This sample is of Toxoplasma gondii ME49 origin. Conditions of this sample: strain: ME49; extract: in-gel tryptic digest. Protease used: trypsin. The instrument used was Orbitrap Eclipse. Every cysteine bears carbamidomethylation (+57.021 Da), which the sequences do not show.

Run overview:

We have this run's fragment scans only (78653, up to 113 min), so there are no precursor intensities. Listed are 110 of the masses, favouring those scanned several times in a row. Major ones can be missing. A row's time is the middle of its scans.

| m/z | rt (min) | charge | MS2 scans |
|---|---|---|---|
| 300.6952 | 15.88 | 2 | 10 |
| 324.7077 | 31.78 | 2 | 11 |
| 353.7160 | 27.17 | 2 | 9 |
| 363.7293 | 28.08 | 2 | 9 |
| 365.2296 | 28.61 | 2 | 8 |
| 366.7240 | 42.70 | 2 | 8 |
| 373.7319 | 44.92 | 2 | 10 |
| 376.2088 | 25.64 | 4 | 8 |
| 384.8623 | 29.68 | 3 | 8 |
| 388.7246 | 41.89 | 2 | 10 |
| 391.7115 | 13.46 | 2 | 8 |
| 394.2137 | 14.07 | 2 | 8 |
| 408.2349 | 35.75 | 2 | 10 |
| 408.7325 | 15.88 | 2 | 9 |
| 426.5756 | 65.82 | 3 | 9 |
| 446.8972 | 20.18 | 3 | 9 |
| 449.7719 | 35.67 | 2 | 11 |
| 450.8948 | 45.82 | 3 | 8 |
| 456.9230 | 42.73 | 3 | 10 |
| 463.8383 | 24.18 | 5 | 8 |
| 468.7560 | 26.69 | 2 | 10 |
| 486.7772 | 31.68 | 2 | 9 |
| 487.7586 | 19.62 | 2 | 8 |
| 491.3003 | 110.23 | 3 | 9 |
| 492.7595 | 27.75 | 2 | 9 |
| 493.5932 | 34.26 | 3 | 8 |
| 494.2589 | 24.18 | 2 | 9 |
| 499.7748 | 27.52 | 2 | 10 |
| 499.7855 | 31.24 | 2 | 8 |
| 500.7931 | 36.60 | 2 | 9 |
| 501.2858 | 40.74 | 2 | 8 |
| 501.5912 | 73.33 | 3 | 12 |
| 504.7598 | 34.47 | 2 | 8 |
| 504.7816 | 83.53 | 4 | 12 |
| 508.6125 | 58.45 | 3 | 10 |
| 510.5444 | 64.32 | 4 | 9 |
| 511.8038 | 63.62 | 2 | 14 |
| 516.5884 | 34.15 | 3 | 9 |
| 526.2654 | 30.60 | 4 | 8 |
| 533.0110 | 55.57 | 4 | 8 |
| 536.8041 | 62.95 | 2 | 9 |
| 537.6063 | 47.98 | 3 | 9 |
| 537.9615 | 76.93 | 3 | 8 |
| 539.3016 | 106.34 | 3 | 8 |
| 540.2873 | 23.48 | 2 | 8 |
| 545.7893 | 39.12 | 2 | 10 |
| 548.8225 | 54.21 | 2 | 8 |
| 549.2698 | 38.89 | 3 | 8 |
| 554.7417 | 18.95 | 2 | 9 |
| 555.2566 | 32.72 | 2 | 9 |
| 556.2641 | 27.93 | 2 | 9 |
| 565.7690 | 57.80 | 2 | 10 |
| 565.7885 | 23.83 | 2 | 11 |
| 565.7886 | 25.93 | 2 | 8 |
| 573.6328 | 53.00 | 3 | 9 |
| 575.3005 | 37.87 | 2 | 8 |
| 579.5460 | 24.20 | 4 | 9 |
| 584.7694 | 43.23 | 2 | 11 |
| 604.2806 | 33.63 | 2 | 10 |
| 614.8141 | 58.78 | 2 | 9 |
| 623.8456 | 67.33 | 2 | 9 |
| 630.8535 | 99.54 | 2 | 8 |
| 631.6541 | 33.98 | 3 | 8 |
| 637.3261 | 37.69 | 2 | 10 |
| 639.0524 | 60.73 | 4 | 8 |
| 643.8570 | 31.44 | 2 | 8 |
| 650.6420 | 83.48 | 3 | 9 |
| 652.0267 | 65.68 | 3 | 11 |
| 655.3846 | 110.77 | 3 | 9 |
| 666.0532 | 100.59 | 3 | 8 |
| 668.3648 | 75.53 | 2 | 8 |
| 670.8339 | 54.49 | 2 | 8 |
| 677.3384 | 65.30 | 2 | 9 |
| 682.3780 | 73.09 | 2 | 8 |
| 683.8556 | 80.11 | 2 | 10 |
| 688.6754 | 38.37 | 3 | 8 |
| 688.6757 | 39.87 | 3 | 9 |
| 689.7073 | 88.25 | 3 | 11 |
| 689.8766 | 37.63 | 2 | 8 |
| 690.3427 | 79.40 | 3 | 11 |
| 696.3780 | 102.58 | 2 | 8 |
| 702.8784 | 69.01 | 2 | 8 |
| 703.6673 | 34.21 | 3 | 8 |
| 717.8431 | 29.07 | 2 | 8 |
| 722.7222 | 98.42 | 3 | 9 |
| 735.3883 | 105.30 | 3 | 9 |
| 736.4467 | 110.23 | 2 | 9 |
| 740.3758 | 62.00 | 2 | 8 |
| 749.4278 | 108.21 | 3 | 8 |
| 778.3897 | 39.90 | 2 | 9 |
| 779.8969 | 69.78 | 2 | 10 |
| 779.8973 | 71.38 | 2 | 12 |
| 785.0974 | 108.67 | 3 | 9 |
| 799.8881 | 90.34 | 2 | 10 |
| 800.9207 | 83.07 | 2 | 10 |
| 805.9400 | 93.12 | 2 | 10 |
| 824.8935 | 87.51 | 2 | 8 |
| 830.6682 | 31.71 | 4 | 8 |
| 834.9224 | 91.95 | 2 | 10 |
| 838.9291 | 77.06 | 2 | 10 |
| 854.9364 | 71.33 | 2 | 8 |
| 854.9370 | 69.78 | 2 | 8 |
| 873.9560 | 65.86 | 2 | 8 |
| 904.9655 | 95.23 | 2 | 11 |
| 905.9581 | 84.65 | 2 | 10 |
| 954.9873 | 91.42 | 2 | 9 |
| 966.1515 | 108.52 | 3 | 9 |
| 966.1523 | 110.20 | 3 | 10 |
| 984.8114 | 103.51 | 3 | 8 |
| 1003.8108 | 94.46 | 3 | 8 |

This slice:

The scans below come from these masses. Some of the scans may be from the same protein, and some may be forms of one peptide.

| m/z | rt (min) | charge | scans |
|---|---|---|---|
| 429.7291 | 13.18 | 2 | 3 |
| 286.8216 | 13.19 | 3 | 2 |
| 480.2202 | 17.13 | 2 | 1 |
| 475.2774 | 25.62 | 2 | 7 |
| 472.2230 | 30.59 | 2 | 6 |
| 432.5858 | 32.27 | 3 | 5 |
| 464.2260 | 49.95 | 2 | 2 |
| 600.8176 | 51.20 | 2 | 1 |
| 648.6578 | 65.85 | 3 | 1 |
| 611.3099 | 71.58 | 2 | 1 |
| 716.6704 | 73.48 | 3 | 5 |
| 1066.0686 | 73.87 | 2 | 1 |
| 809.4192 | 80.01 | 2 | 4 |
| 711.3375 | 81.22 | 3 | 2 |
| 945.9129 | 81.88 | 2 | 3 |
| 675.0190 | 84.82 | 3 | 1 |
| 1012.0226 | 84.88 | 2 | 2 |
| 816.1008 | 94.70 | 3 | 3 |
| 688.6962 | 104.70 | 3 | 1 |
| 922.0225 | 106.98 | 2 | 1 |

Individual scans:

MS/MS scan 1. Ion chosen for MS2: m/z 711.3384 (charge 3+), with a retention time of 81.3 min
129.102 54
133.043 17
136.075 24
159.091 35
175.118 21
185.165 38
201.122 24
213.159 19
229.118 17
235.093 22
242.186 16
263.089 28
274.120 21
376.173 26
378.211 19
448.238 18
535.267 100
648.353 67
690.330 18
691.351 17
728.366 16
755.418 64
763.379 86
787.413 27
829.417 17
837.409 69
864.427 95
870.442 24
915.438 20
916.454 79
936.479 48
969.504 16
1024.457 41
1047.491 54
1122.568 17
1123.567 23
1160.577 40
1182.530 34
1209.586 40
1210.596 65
Sequences that fit:
* LKVEMWYGTCTDLSCIR (prob. 99%)
Protein: Ribosomal protein RPL9 (RPL9, A0A125YRM2)
Peak annotations:
133.043	imm(C(cam))
136.075	imm(Y)
159.091	imm(W)
175.118	y1
242.186	b2
448.238	y3
535.267	y4
648.353	y5
763.379	y6
787.413	b6
864.427	y7
1024.457	y8
1182.530	y10

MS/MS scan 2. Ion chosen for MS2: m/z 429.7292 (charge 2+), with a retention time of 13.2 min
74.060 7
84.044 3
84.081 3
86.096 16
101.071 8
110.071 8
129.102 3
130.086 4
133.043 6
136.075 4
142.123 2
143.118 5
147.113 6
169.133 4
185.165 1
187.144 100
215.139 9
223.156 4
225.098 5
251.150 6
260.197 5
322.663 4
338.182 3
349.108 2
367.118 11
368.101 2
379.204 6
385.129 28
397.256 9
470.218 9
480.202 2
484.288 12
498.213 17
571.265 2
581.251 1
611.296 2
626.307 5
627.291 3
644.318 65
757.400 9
Sequences that fit:
* TLCSHIK (prob. 99%)
Protein: Ribosomal protein RPL9 (RPL9, A0A125YRM2)
Peak annotations:
74.060	a1
84.081	imm(K-NH3)
86.096	imm(L/I)
110.071	imm(H)
129.102	y1-H2O
130.086	y1-NH3
133.043	imm(C(cam))
147.113	y1
187.144	a2
215.139	b2
223.156	internal-HI-CO
225.098	internal-SH
251.150	internal-HI
260.197	y2
322.663	y5++
338.182	internal-SHI
367.118	internal-CSH-H2O
379.204	y6++
385.129	internal-CSH
397.256	y3
484.288	y4
498.213	internal-LCSH
581.251	b5-H2O
626.307	y5-H2O
627.291	y5-NH3
644.318	y5
757.400	y6

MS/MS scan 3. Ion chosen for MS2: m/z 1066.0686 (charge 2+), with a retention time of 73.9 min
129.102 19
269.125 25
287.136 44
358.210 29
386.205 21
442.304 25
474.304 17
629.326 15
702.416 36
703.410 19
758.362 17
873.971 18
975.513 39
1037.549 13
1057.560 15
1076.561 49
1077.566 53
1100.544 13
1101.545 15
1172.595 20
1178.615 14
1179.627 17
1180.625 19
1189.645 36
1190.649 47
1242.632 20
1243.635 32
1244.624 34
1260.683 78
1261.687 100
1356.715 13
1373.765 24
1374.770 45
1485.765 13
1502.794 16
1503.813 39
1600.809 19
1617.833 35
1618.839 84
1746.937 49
Sequences that fit:
* ATNVKDEIALTGTDVELVSR (prob. 99%)
Protein: Ribosomal protein RPL9 (RPL9, A0A125YRM2)
Peak annotations:
269.125	b3-H2O
287.136	b3
358.210	a4
386.205	b4
474.304	y4
629.326	b6
702.416	y6
758.362	b7
975.513	y9
1057.560	prec-NH3++
1076.561	y10
1077.566	y10 isotope
1189.645	y11
1190.649	y11 isotope
1260.683	y12
1261.687	y12 isotope
1373.765	y13
1600.809	y15-NH3
1617.833	y15

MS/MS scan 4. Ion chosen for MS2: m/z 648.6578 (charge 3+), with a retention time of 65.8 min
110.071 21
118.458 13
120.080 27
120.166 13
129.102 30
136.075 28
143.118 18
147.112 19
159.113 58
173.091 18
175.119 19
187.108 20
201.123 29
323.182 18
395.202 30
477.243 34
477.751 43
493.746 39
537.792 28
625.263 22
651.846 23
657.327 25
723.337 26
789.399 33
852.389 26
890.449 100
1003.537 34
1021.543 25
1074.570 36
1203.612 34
Sequences that fit:
* QEAQNAVEALTGSHLYGR (prob. 99%)
Protein: RNA recognition motif-containing protein (TGME49_318690, S8GSA5)
Peak annotations:
110.071	imm(H)
136.075	imm(Y)
175.119	y1
323.182	y5++
395.202	y3
537.792	y10++
625.263	b6-NH3
651.846	y12++
723.337	b7-H2O
789.399	y7
852.389	b8-H2O
890.449	y8
1003.537	y9
1074.570	y10
1203.612	y11

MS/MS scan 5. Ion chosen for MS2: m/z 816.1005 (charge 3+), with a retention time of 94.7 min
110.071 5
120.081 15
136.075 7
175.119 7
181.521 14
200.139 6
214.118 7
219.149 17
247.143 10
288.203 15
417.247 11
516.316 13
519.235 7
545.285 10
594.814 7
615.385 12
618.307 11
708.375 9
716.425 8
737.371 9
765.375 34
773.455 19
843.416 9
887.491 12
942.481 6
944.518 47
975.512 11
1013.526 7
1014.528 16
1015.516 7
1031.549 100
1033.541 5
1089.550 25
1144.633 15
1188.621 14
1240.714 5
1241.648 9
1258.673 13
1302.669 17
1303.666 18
Sequences that fit:
* FVYAHFPINVNISGNGTVVEIR (prob. 99%)
Protein: Ribosomal protein RPL9 (RPL9, A0A125YRM2)
Peak annotations:
110.071	imm(H)
120.081	imm(F)
136.075	imm(Y)
175.119	y1
214.118	internal-NV
219.149	a2
247.143	b2
288.203	y2
417.247	y3
516.316	y4
519.235	internal-YAHF
545.285	b9++
594.814	b10++
615.385	y5
618.307	b5
708.375	b12++
716.425	y6
765.375	b6
773.455	y7
887.491	y8
944.518	y9
975.512	b8
1013.526	y10-H2O
1014.528	y10-NH3
1015.516	b19++
1031.549	y10
1089.550	b9
1144.633	y11
1188.621	b10
1241.648	y12-NH3
1258.673	y12
1302.669	b11
1303.666	b11 isotope

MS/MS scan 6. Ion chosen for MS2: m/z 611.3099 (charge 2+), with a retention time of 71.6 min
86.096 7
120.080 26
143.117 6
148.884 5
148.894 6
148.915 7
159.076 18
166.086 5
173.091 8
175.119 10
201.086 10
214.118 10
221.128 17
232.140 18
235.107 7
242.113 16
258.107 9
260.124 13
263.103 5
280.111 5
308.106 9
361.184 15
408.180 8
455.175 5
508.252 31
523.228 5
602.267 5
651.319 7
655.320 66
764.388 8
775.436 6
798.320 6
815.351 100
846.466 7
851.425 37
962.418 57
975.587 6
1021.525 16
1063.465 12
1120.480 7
Sequences that fit:
* AEGISLEAFER (prob. 99%)
Protein: RNA recognition motif-containing protein (TGME49_318690, S8GSA5)
Peak annotations:
86.096	imm(L/I)
120.080	imm(F)
173.091	a2
175.119	y1
201.086	b2
258.107	b3
764.388	y6
851.425	y7
1021.525	y9
Looks chimeric with: TGTFCFFEGR/2 at m/z 611.27, with b2 159.076, y2 232.140, b3 260.124, y3 361.184, y4 508.252, y5 655.320, y6 815.351, y7 962.418, y8 1063.465, y9 1120.480

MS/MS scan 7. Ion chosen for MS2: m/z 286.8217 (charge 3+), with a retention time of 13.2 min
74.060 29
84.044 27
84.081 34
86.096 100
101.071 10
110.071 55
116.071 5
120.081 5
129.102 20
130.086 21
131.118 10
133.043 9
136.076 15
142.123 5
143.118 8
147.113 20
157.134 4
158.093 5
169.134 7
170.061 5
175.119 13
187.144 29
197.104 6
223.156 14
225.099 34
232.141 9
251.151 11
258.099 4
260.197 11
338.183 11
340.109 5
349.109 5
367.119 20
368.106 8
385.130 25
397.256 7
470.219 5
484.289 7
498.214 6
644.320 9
The same neutral mass as scan 2, at another charge and at about the same time. Shared peaks include scan 2's y1, y2, y3, y4 and y5.
Sequences that fit:
* TLCSHIK (prob. 99%)
Protein: Ribosomal protein RPL9 (RPL9, A0A125YRM2)
Peak annotations:
74.060	y1++
84.081	imm(K-NH3)
86.096	imm(L/I)
110.071	imm(H)
129.102	y1-H2O
130.086	y1-NH3
133.043	imm(C(cam))
147.113	y1
187.144	a2
197.104	internal-SH-CO
223.156	internal-HI-CO
225.099	internal-SH
251.151	internal-HI
260.197	y2
338.183	internal-SHI
367.119	internal-CSH-H2O
385.130	internal-CSH
397.256	y3
484.289	y4
498.214	internal-LCSH
644.320	y5

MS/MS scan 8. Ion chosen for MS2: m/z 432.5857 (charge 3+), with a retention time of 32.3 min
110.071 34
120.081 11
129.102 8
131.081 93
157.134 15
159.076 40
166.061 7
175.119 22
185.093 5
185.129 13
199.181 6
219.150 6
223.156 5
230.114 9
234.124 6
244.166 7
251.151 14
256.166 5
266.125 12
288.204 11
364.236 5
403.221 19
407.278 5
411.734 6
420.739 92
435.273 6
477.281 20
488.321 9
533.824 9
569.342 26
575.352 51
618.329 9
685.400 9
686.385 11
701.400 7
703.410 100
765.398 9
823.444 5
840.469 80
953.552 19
Sequences that fit:
* SAALIHQSTLVR (prob. 99%)
Protein: Ribosomal protein RPL9 (RPL9, A0A125YRM2)
Peak annotations:
110.071	imm(H)
131.081	a2
157.134	internal-AL-CO
159.076	b2
175.119	y1
185.129	internal-AL
223.156	internal-IH-CO
230.114	b3
251.151	internal-IH
256.166	internal-AAL
266.125	internal-HQ
364.236	internal-LIH
411.734	y7-H2O++
420.739	y7++
435.273	internal-ALIH
477.281	y8++
488.321	y4
533.824	y9++
569.342	y10++
575.352	y5
685.400	y6-H2O
686.385	y6-NH3
703.410	y6
823.444	y7-NH3
840.469	y7
953.552	y8

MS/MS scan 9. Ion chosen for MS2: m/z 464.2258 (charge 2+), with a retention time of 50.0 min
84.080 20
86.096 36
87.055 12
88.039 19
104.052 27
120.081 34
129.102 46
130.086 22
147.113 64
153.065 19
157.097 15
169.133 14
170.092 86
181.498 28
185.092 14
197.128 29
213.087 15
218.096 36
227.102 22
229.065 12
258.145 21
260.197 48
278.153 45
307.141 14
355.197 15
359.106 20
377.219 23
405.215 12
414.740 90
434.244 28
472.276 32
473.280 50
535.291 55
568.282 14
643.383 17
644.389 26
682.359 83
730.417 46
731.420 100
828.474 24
Sequences that fit:
* NMFTGVMK (prob. 99%)
Protein: Ribosomal protein RPL9 (RPL9, A0A125YRM2)
Peak annotations:
84.080	imm(K-NH3)
87.055	a1
104.052	imm(M)
120.081	imm(F)
129.102	y1-H2O
130.086	y1-NH3
147.113	y1
218.096	a2
229.065	b2-NH3
258.145	internal-TGV
278.153	y2
377.219	y3
405.215	internal-FTGV
434.244	y4
535.291	y5
682.359	y6

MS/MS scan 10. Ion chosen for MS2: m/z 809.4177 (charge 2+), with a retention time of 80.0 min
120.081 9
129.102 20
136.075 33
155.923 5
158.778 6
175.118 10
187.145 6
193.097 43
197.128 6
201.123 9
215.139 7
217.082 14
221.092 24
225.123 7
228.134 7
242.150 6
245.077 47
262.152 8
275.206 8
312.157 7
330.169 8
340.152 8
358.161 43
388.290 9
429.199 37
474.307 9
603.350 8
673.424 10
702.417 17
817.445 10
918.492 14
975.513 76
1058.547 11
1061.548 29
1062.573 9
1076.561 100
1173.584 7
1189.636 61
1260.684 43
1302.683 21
Relative to scan 3, the neutral mass is about 513.30 Da lighter. The peaks in common include that scan's y4, y6, y9, y10, y11 and y12.
Sequences that fit:
* DEIALTGTDVELVSR (prob. 99%)
Protein: Ribosomal protein RPL9 (RPL9, A0A125YRM2)
Peak annotations:
175.118	y1
187.145	internal-LT-CO
197.128	internal-LT-H2O
215.139	internal-LT
217.082	a2
245.077	b2
262.152	y2
330.169	a3
340.152	b3-H2O
358.161	b3
429.199	b4
474.307	y4
603.350	y5
702.417	y6
817.445	y7
918.492	y8
975.513	y9
1058.547	y10-H2O
1076.561	y10
1189.636	y11
1260.684	y12

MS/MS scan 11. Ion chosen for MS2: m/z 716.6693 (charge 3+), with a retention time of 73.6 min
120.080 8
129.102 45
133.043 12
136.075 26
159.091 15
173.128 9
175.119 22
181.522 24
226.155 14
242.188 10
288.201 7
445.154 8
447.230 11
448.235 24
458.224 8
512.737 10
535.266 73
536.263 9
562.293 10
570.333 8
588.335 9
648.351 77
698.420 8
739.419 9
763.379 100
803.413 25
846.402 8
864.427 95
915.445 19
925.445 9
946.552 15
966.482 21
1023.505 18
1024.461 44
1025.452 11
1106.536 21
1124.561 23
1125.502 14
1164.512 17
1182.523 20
Against scan 1, the neutral mass is about 15.99 Da heavier. The peaks in common include scan 1's y1, y3, y4, y5, y6, y7, y8 and y10. Shifted by that mass: that scan's b6 to 803.413.
Sequences that fit:
* LKVEM(+15.99)WYGTCTDLSCIR (prob. 98%)
Protein: Ribosomal protein RPL9 (RPL9, A0A125YRM2)
Peak annotations:
133.043	imm(C(cam))
136.075	imm(Y)
159.091	imm(W)
175.119	y1
242.188	b2
288.201	y2
448.235	y3
512.737	y8++
535.266	y4
648.351	y5
739.419	b6-CH4SO
763.379	y6
803.413	b6
846.402	y7-H2O
864.427	y7
966.482	b7
1023.505	b8
1024.461	y8
1106.536	b9-H2O
1124.561	b9
1125.502	y9
1164.512	y10-H2O
1182.523	y10

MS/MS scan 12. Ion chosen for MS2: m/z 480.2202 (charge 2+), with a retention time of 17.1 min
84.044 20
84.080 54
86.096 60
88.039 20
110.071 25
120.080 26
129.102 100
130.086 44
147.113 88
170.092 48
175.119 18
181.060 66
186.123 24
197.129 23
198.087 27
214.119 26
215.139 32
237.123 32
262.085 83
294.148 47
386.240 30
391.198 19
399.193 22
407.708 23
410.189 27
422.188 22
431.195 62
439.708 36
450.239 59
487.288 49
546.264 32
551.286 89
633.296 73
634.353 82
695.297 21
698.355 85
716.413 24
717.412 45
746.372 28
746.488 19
Sequences that fit:
* NM(+15.99)FTGVM(+15.99)K (prob. 99%)
Protein: Ribosomal protein RPL9 (RPL9, A0A125YRM2)
Peak annotations:
84.080	imm(K-NH3)
120.080	imm(F)
129.102	y1-H2O
130.086	y1-NH3
147.113	y1
198.087	b2-CH4SO
262.085	b2
294.148	y2
386.240	y4-CH4SO
450.239	y4
487.288	y5-CH4SO
551.286	y5
634.353	y6-CH4SO
698.355	y6

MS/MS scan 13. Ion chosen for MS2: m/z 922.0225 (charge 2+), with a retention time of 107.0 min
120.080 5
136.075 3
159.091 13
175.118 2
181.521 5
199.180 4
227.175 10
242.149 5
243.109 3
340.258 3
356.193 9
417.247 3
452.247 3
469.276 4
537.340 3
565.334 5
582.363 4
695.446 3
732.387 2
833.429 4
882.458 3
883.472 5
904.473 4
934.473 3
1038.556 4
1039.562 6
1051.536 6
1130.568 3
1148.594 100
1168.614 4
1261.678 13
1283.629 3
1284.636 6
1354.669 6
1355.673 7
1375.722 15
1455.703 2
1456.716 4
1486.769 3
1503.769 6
Sequences that fit:
* LLIQNLPFATTVDELR (prob. 99%)
Protein: RNA recognition motif-containing protein (TGME49_318690, S8GSA5)
Peak annotations:
120.080	imm(F)
175.118	y1
199.180	a2
227.175	b2
242.149	internal-IQ
243.109	internal-QN
340.258	b3
356.193	internal-IQN
417.247	y3
469.276	internal-LIQN
565.334	b5-NH3
582.363	b5
695.446	b6
732.387	y6
833.429	y7
904.473	y8
1051.536	y9
1148.594	y10
1261.678	y11
1375.722	y12
1486.769	y13-NH3
1503.769	y13

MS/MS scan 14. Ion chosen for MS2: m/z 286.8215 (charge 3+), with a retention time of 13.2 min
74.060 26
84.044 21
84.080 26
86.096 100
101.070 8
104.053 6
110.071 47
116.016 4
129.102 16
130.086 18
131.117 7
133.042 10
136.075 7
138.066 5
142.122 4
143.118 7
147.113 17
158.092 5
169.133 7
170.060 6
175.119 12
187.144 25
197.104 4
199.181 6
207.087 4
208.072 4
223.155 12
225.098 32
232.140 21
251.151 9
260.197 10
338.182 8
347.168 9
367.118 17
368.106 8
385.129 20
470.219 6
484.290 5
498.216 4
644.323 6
The same precursor as scan 7 and at about the same time. Recurring here: that scan's y1, y1++, y2, y4 and y5.
Sequences that fit:
* TLCSHIK (prob. 95%)
Protein: Ribosomal protein RPL9 (RPL9, A0A125YRM2)
Peak annotations:
74.060	y1++
84.080	imm(K-NH3)
86.096	imm(L/I)
110.071	imm(H)
129.102	y1-H2O
130.086	y1-NH3
133.042	imm(C(cam))
147.113	y1
187.144	a2
197.104	internal-SH-CO
207.087	internal-SH-H2O
223.155	internal-HI-CO
225.098	internal-SH
251.151	internal-HI
260.197	y2
338.182	internal-SHI
367.118	internal-CSH-H2O
385.129	internal-CSH
484.290	y4
498.216	internal-LCSH
644.323	y5

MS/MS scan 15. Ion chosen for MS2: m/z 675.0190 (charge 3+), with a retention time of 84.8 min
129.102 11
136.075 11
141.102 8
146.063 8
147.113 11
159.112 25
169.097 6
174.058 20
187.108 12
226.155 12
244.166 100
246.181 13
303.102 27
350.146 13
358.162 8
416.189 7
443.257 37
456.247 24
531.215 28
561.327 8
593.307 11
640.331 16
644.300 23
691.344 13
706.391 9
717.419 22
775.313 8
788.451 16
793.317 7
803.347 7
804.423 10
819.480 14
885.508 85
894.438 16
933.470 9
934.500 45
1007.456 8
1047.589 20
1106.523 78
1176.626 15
Sequences that fit:
* SVYACETITIPAGVTVDVK (prob. 90%)
Protein: Ribosomal protein RPL9 (RPL9, A0A125YRM2)
Peak annotations:
129.102	y1-H2O
136.075	imm(Y)
147.113	y1
159.112	a2
169.097	b2-H2O
187.108	b2
246.181	y2
443.257	y9++
561.327	y5
717.419	y7
788.451	y8
793.317	b7-H2O
885.508	y9
1007.456	b9-H2O

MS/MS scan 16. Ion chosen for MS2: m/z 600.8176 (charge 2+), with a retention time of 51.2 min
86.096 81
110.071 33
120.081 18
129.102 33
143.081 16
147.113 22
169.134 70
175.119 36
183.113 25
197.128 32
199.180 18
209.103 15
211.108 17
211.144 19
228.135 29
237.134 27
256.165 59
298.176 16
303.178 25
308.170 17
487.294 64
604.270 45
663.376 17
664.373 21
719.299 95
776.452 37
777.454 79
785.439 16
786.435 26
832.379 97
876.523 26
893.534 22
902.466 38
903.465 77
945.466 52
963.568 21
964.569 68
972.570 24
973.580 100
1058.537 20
Sequences that fit:
* AALLLDGEDAGR (prob. 99%)
Protein: RNA recognition motif-containing protein (TGME49_318690, S8GSA5)
Peak annotations:
86.096	imm(L/I)
143.081	b2
175.119	y1
256.165	b3
303.178	y3
604.270	y6
719.299	y7
832.379	y8
945.466	y9
1058.537	y10

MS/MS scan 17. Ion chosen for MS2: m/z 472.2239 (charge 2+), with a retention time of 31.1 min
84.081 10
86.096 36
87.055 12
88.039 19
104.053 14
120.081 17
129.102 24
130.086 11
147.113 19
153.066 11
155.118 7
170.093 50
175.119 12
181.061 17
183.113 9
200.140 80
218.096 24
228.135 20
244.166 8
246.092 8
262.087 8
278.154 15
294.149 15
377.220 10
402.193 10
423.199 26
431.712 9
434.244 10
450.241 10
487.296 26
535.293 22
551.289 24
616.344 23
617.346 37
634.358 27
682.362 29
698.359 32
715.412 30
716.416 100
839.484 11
Compared with scan 12, this peptide measures about 15.99 Da lighter. The peaks in common include that scan's b2 and y1. Shifted by that mass: scan 12's y2 to 278.154, y4 to 434.244, y5 to 535.293, y6 to 682.362.
Sequences that fit:
* NM(+15.99)FTGVMK (prob. 60%)
* NMFTGVM(+15.99)K (prob. 35%)
Protein: Ribosomal protein RPL9 (RPL9, A0A125YRM2)
Peak annotations, taking the likeliest candidate:
84.081	imm(K-NH3)
87.055	a1
104.053	imm(M)
120.081	imm(F)
129.102	y1-H2O
130.086	y1-NH3
147.113	y1
262.087	b2
278.154	y2
377.220	y3
434.244	y4
535.293	y5
682.362	y6

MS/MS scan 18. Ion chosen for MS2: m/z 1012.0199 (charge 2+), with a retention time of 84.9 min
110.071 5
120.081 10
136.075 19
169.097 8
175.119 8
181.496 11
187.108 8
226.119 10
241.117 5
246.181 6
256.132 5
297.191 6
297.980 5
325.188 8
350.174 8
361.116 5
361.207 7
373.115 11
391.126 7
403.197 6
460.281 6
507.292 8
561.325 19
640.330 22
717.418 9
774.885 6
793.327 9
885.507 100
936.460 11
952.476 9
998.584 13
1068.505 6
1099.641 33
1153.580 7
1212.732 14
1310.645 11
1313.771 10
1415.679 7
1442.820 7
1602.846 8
The same neutral mass as scan 15, in a different charge state and at about the same time. Shared peaks include that scan's b2, y2, y5, y7 and y9.
Sequences that fit:
* SVYACETITIPAGVTVDVK (prob. 90%)
Protein: Ribosomal protein RPL9 (RPL9, A0A125YRM2)
Peak annotations:
136.075	imm(Y)
169.097	b2-H2O
187.108	b2
226.119	internal-PAG
246.181	y2
325.188	internal-PAGV
350.174	b3
361.207	y3
391.126	internal-CET
403.197	b4-H2O
460.281	y4
561.325	y5
717.418	y7
793.327	b7-H2O
885.507	y9
998.584	y10
1099.641	y11
1212.732	y12
1313.771	y13
1442.820	y14
1602.846	y15

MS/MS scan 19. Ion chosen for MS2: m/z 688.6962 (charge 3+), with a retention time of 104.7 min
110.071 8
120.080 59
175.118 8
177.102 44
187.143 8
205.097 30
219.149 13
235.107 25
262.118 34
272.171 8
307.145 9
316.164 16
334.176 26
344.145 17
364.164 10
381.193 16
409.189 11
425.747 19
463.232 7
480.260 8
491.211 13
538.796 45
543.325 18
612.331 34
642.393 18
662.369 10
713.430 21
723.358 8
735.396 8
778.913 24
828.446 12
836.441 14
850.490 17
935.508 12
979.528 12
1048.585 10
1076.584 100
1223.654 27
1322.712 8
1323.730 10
Sequences that fit:
* GFGFVSFVFPEHAVASLPR (prob. 99%)
Protein: RNA recognition motif-containing protein (TGME49_318690, S8GSA5)
Peak annotations:
110.071	imm(H)
120.080	imm(F)
175.118	y1
177.102	a2
205.097	b2
235.107	internal-SF
262.118	b3
272.171	y2
316.164	internal-FVS-H2O
334.176	internal-FVS
364.164	internal-PEH
381.193	a4
409.189	b4
425.747	y8++
538.796	y10++
543.325	y5
612.331	y11++
642.393	y6
713.430	y7
735.396	y13++
778.913	y14++
828.446	y15++
850.490	y8
979.528	y9
1076.584	y10
1223.654	y11
1322.712	y12

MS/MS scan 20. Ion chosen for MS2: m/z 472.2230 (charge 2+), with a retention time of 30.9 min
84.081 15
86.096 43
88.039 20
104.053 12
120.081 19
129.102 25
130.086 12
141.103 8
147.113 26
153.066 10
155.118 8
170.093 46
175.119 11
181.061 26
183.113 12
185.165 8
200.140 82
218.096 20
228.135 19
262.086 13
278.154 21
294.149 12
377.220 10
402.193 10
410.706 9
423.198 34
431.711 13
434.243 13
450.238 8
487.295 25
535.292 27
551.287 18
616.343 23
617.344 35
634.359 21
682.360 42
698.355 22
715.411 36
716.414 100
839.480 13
Relative to scan 12, this peptide measures about 15.99 Da lighter. The peaks in common include that scan's b2 and y1. Shifted by that mass: that scan's y2 to 278.154, y4 to 434.243, y5 to 535.292, y6 to 682.360.
Sequences that fit:
* NM(+15.99)FTGVMK (prob. 99%)
Protein: Ribosomal protein RPL9 (RPL9, A0A125YRM2)
Peak annotations:
84.081	imm(K-NH3)
104.053	imm(M)
120.081	imm(F)
129.102	y1-H2O
130.086	y1-NH3
147.113	y1
262.086	b2
278.154	y2
377.220	y3
434.243	y4
535.292	y5
682.360	y6

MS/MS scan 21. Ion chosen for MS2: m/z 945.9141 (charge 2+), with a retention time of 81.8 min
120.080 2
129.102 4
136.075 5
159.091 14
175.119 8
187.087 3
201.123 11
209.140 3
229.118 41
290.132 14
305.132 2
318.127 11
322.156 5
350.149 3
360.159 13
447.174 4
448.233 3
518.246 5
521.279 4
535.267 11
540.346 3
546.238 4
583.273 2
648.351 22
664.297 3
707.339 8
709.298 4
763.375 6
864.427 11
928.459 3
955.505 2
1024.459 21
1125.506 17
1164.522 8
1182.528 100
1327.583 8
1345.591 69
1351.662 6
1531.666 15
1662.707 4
Relative to scan 1, the neutral mass is about 241.18 Da lighter. The peaks in common include scan 1's y1, y3, y4, y5, y6, y7, y8 and y10. Shifted by that mass: that scan's b6 to 546.238 (b4 here).
Sequences that fit:
* VEMWYGTCTDLSCIR (prob. 99%)
Protein: Ribosomal protein RPL9 (RPL9, A0A125YRM2)
Peak annotations:
136.075	imm(Y)
159.091	imm(W)
175.119	y1
201.123	a2
229.118	b2
290.132	internal-MW-CO
318.127	internal-MW
322.156	internal-WY-CO
350.149	internal-WY
360.159	b3
448.233	y3
518.246	y4-NH3
535.267	y4
546.238	b4
648.351	y5
664.297	y11-H2O++
709.298	b5
763.375	y6
864.427	y7
1024.459	y8
1125.506	y9
1164.522	y10-H2O
1182.528	y10
1327.583	y11-H2O
1345.591	y11
1531.666	y12
1662.707	y13

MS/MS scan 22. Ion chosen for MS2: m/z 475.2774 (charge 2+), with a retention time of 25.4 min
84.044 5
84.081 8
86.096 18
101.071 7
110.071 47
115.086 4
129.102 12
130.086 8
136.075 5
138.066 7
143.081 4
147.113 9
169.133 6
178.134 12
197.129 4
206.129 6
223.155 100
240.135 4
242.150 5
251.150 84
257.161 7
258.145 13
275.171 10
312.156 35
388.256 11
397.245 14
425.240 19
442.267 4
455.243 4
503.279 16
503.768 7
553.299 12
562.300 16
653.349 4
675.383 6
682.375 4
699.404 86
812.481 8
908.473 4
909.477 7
Sequences that fit:
* HLPVDIQK (prob. 99%)
Protein: Ribosomal protein RPL9 (RPL9, A0A125YRM2)
Peak annotations:
84.044	imm(Q-NH3)
84.081	imm(K-NH3)
86.096	imm(L/I)
101.071	imm(Q)
110.071	imm(H)
129.102	y1-H2O
130.086	y1-NH3
147.113	y1
169.133	internal-PV-CO
197.129	internal-PV
223.155	a2
242.150	internal-IQ
251.150	b2
257.161	y2-H2O
258.145	y2-NH3
275.171	y2
312.156	internal-PVD
388.256	y3
425.240	internal-LPVD
503.279	y4
553.299	internal-PVDIQ
562.300	b5
675.383	b6
682.375	y6-NH3
699.404	y6
812.481	y7

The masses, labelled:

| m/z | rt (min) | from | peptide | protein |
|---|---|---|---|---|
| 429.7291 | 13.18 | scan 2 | TLCSHIK | RPL9 |
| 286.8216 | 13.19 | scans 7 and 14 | TLCSHIK | RPL9 |
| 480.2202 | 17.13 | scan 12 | NM(+15.99)FTGVM(+15.99)K | RPL9 |
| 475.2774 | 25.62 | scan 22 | HLPVDIQK | RPL9 |
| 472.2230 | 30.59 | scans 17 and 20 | NM(+15.99)FTGVMK | RPL9 |
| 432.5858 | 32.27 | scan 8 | SAALIHQSTLVR | RPL9 |
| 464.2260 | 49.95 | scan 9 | NMFTGVMK | RPL9 |
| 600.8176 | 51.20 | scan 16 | AALLLDGEDAGR | RNA recognition motif-containing protein (S8GSA5) |
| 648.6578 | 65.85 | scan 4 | QEAQNAVEALTGSHLYGR | RNA recognition motif-containing protein (S8GSA5) |
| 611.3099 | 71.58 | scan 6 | AEGISLEAFER | RNA recognition motif-containing protein (S8GSA5) |
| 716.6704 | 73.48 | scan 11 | LKVEM(+15.99)WYGTCTDLSCIR | RPL9 |
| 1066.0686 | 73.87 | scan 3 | ATNVKDEIALTGTDVELVSR | RPL9 |
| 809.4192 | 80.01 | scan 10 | DEIALTGTDVELVSR | RPL9 |
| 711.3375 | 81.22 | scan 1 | LKVEMWYGTCTDLSCIR | RPL9 |
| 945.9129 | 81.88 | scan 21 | VEMWYGTCTDLSCIR | RPL9 |
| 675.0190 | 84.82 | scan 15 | SVYACETITIPAGVTVDVK | RPL9 |
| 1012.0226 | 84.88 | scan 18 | SVYACETITIPAGVTVDVK | RPL9 |
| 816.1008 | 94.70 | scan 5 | FVYAHFPINVNISGNGTVVEIR | RPL9 |
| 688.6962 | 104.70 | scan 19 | GFGFVSFVFPEHAVASLPR | RNA recognition motif-containing protein (S8GSA5) |
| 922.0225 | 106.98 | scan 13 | LLIQNLPFATTVDELR | RNA recognition motif-containing protein (S8GSA5) |

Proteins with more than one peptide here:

- Scans 1, 2, 3, 5, 7, 8, 9, 10, 11, 12, 14, 15, 17, 18, 20, 21 and 22: 10 peptides of Ribosomal protein RPL9 (RPL9, A0A125YRM2). These scans cover residues 3-21, 40-47, 54-85, 93-114 and 136-167 of its 190 residues.
- Scans 4, 6, 13, 16 and 19: 5 peptides of RNA recognition motif-containing protein (TGME49_318690, S8GSA5). These scans cover residues 477-492, 517-535, 624-635, 675-685 and 1113-1130 of its 1148 residues.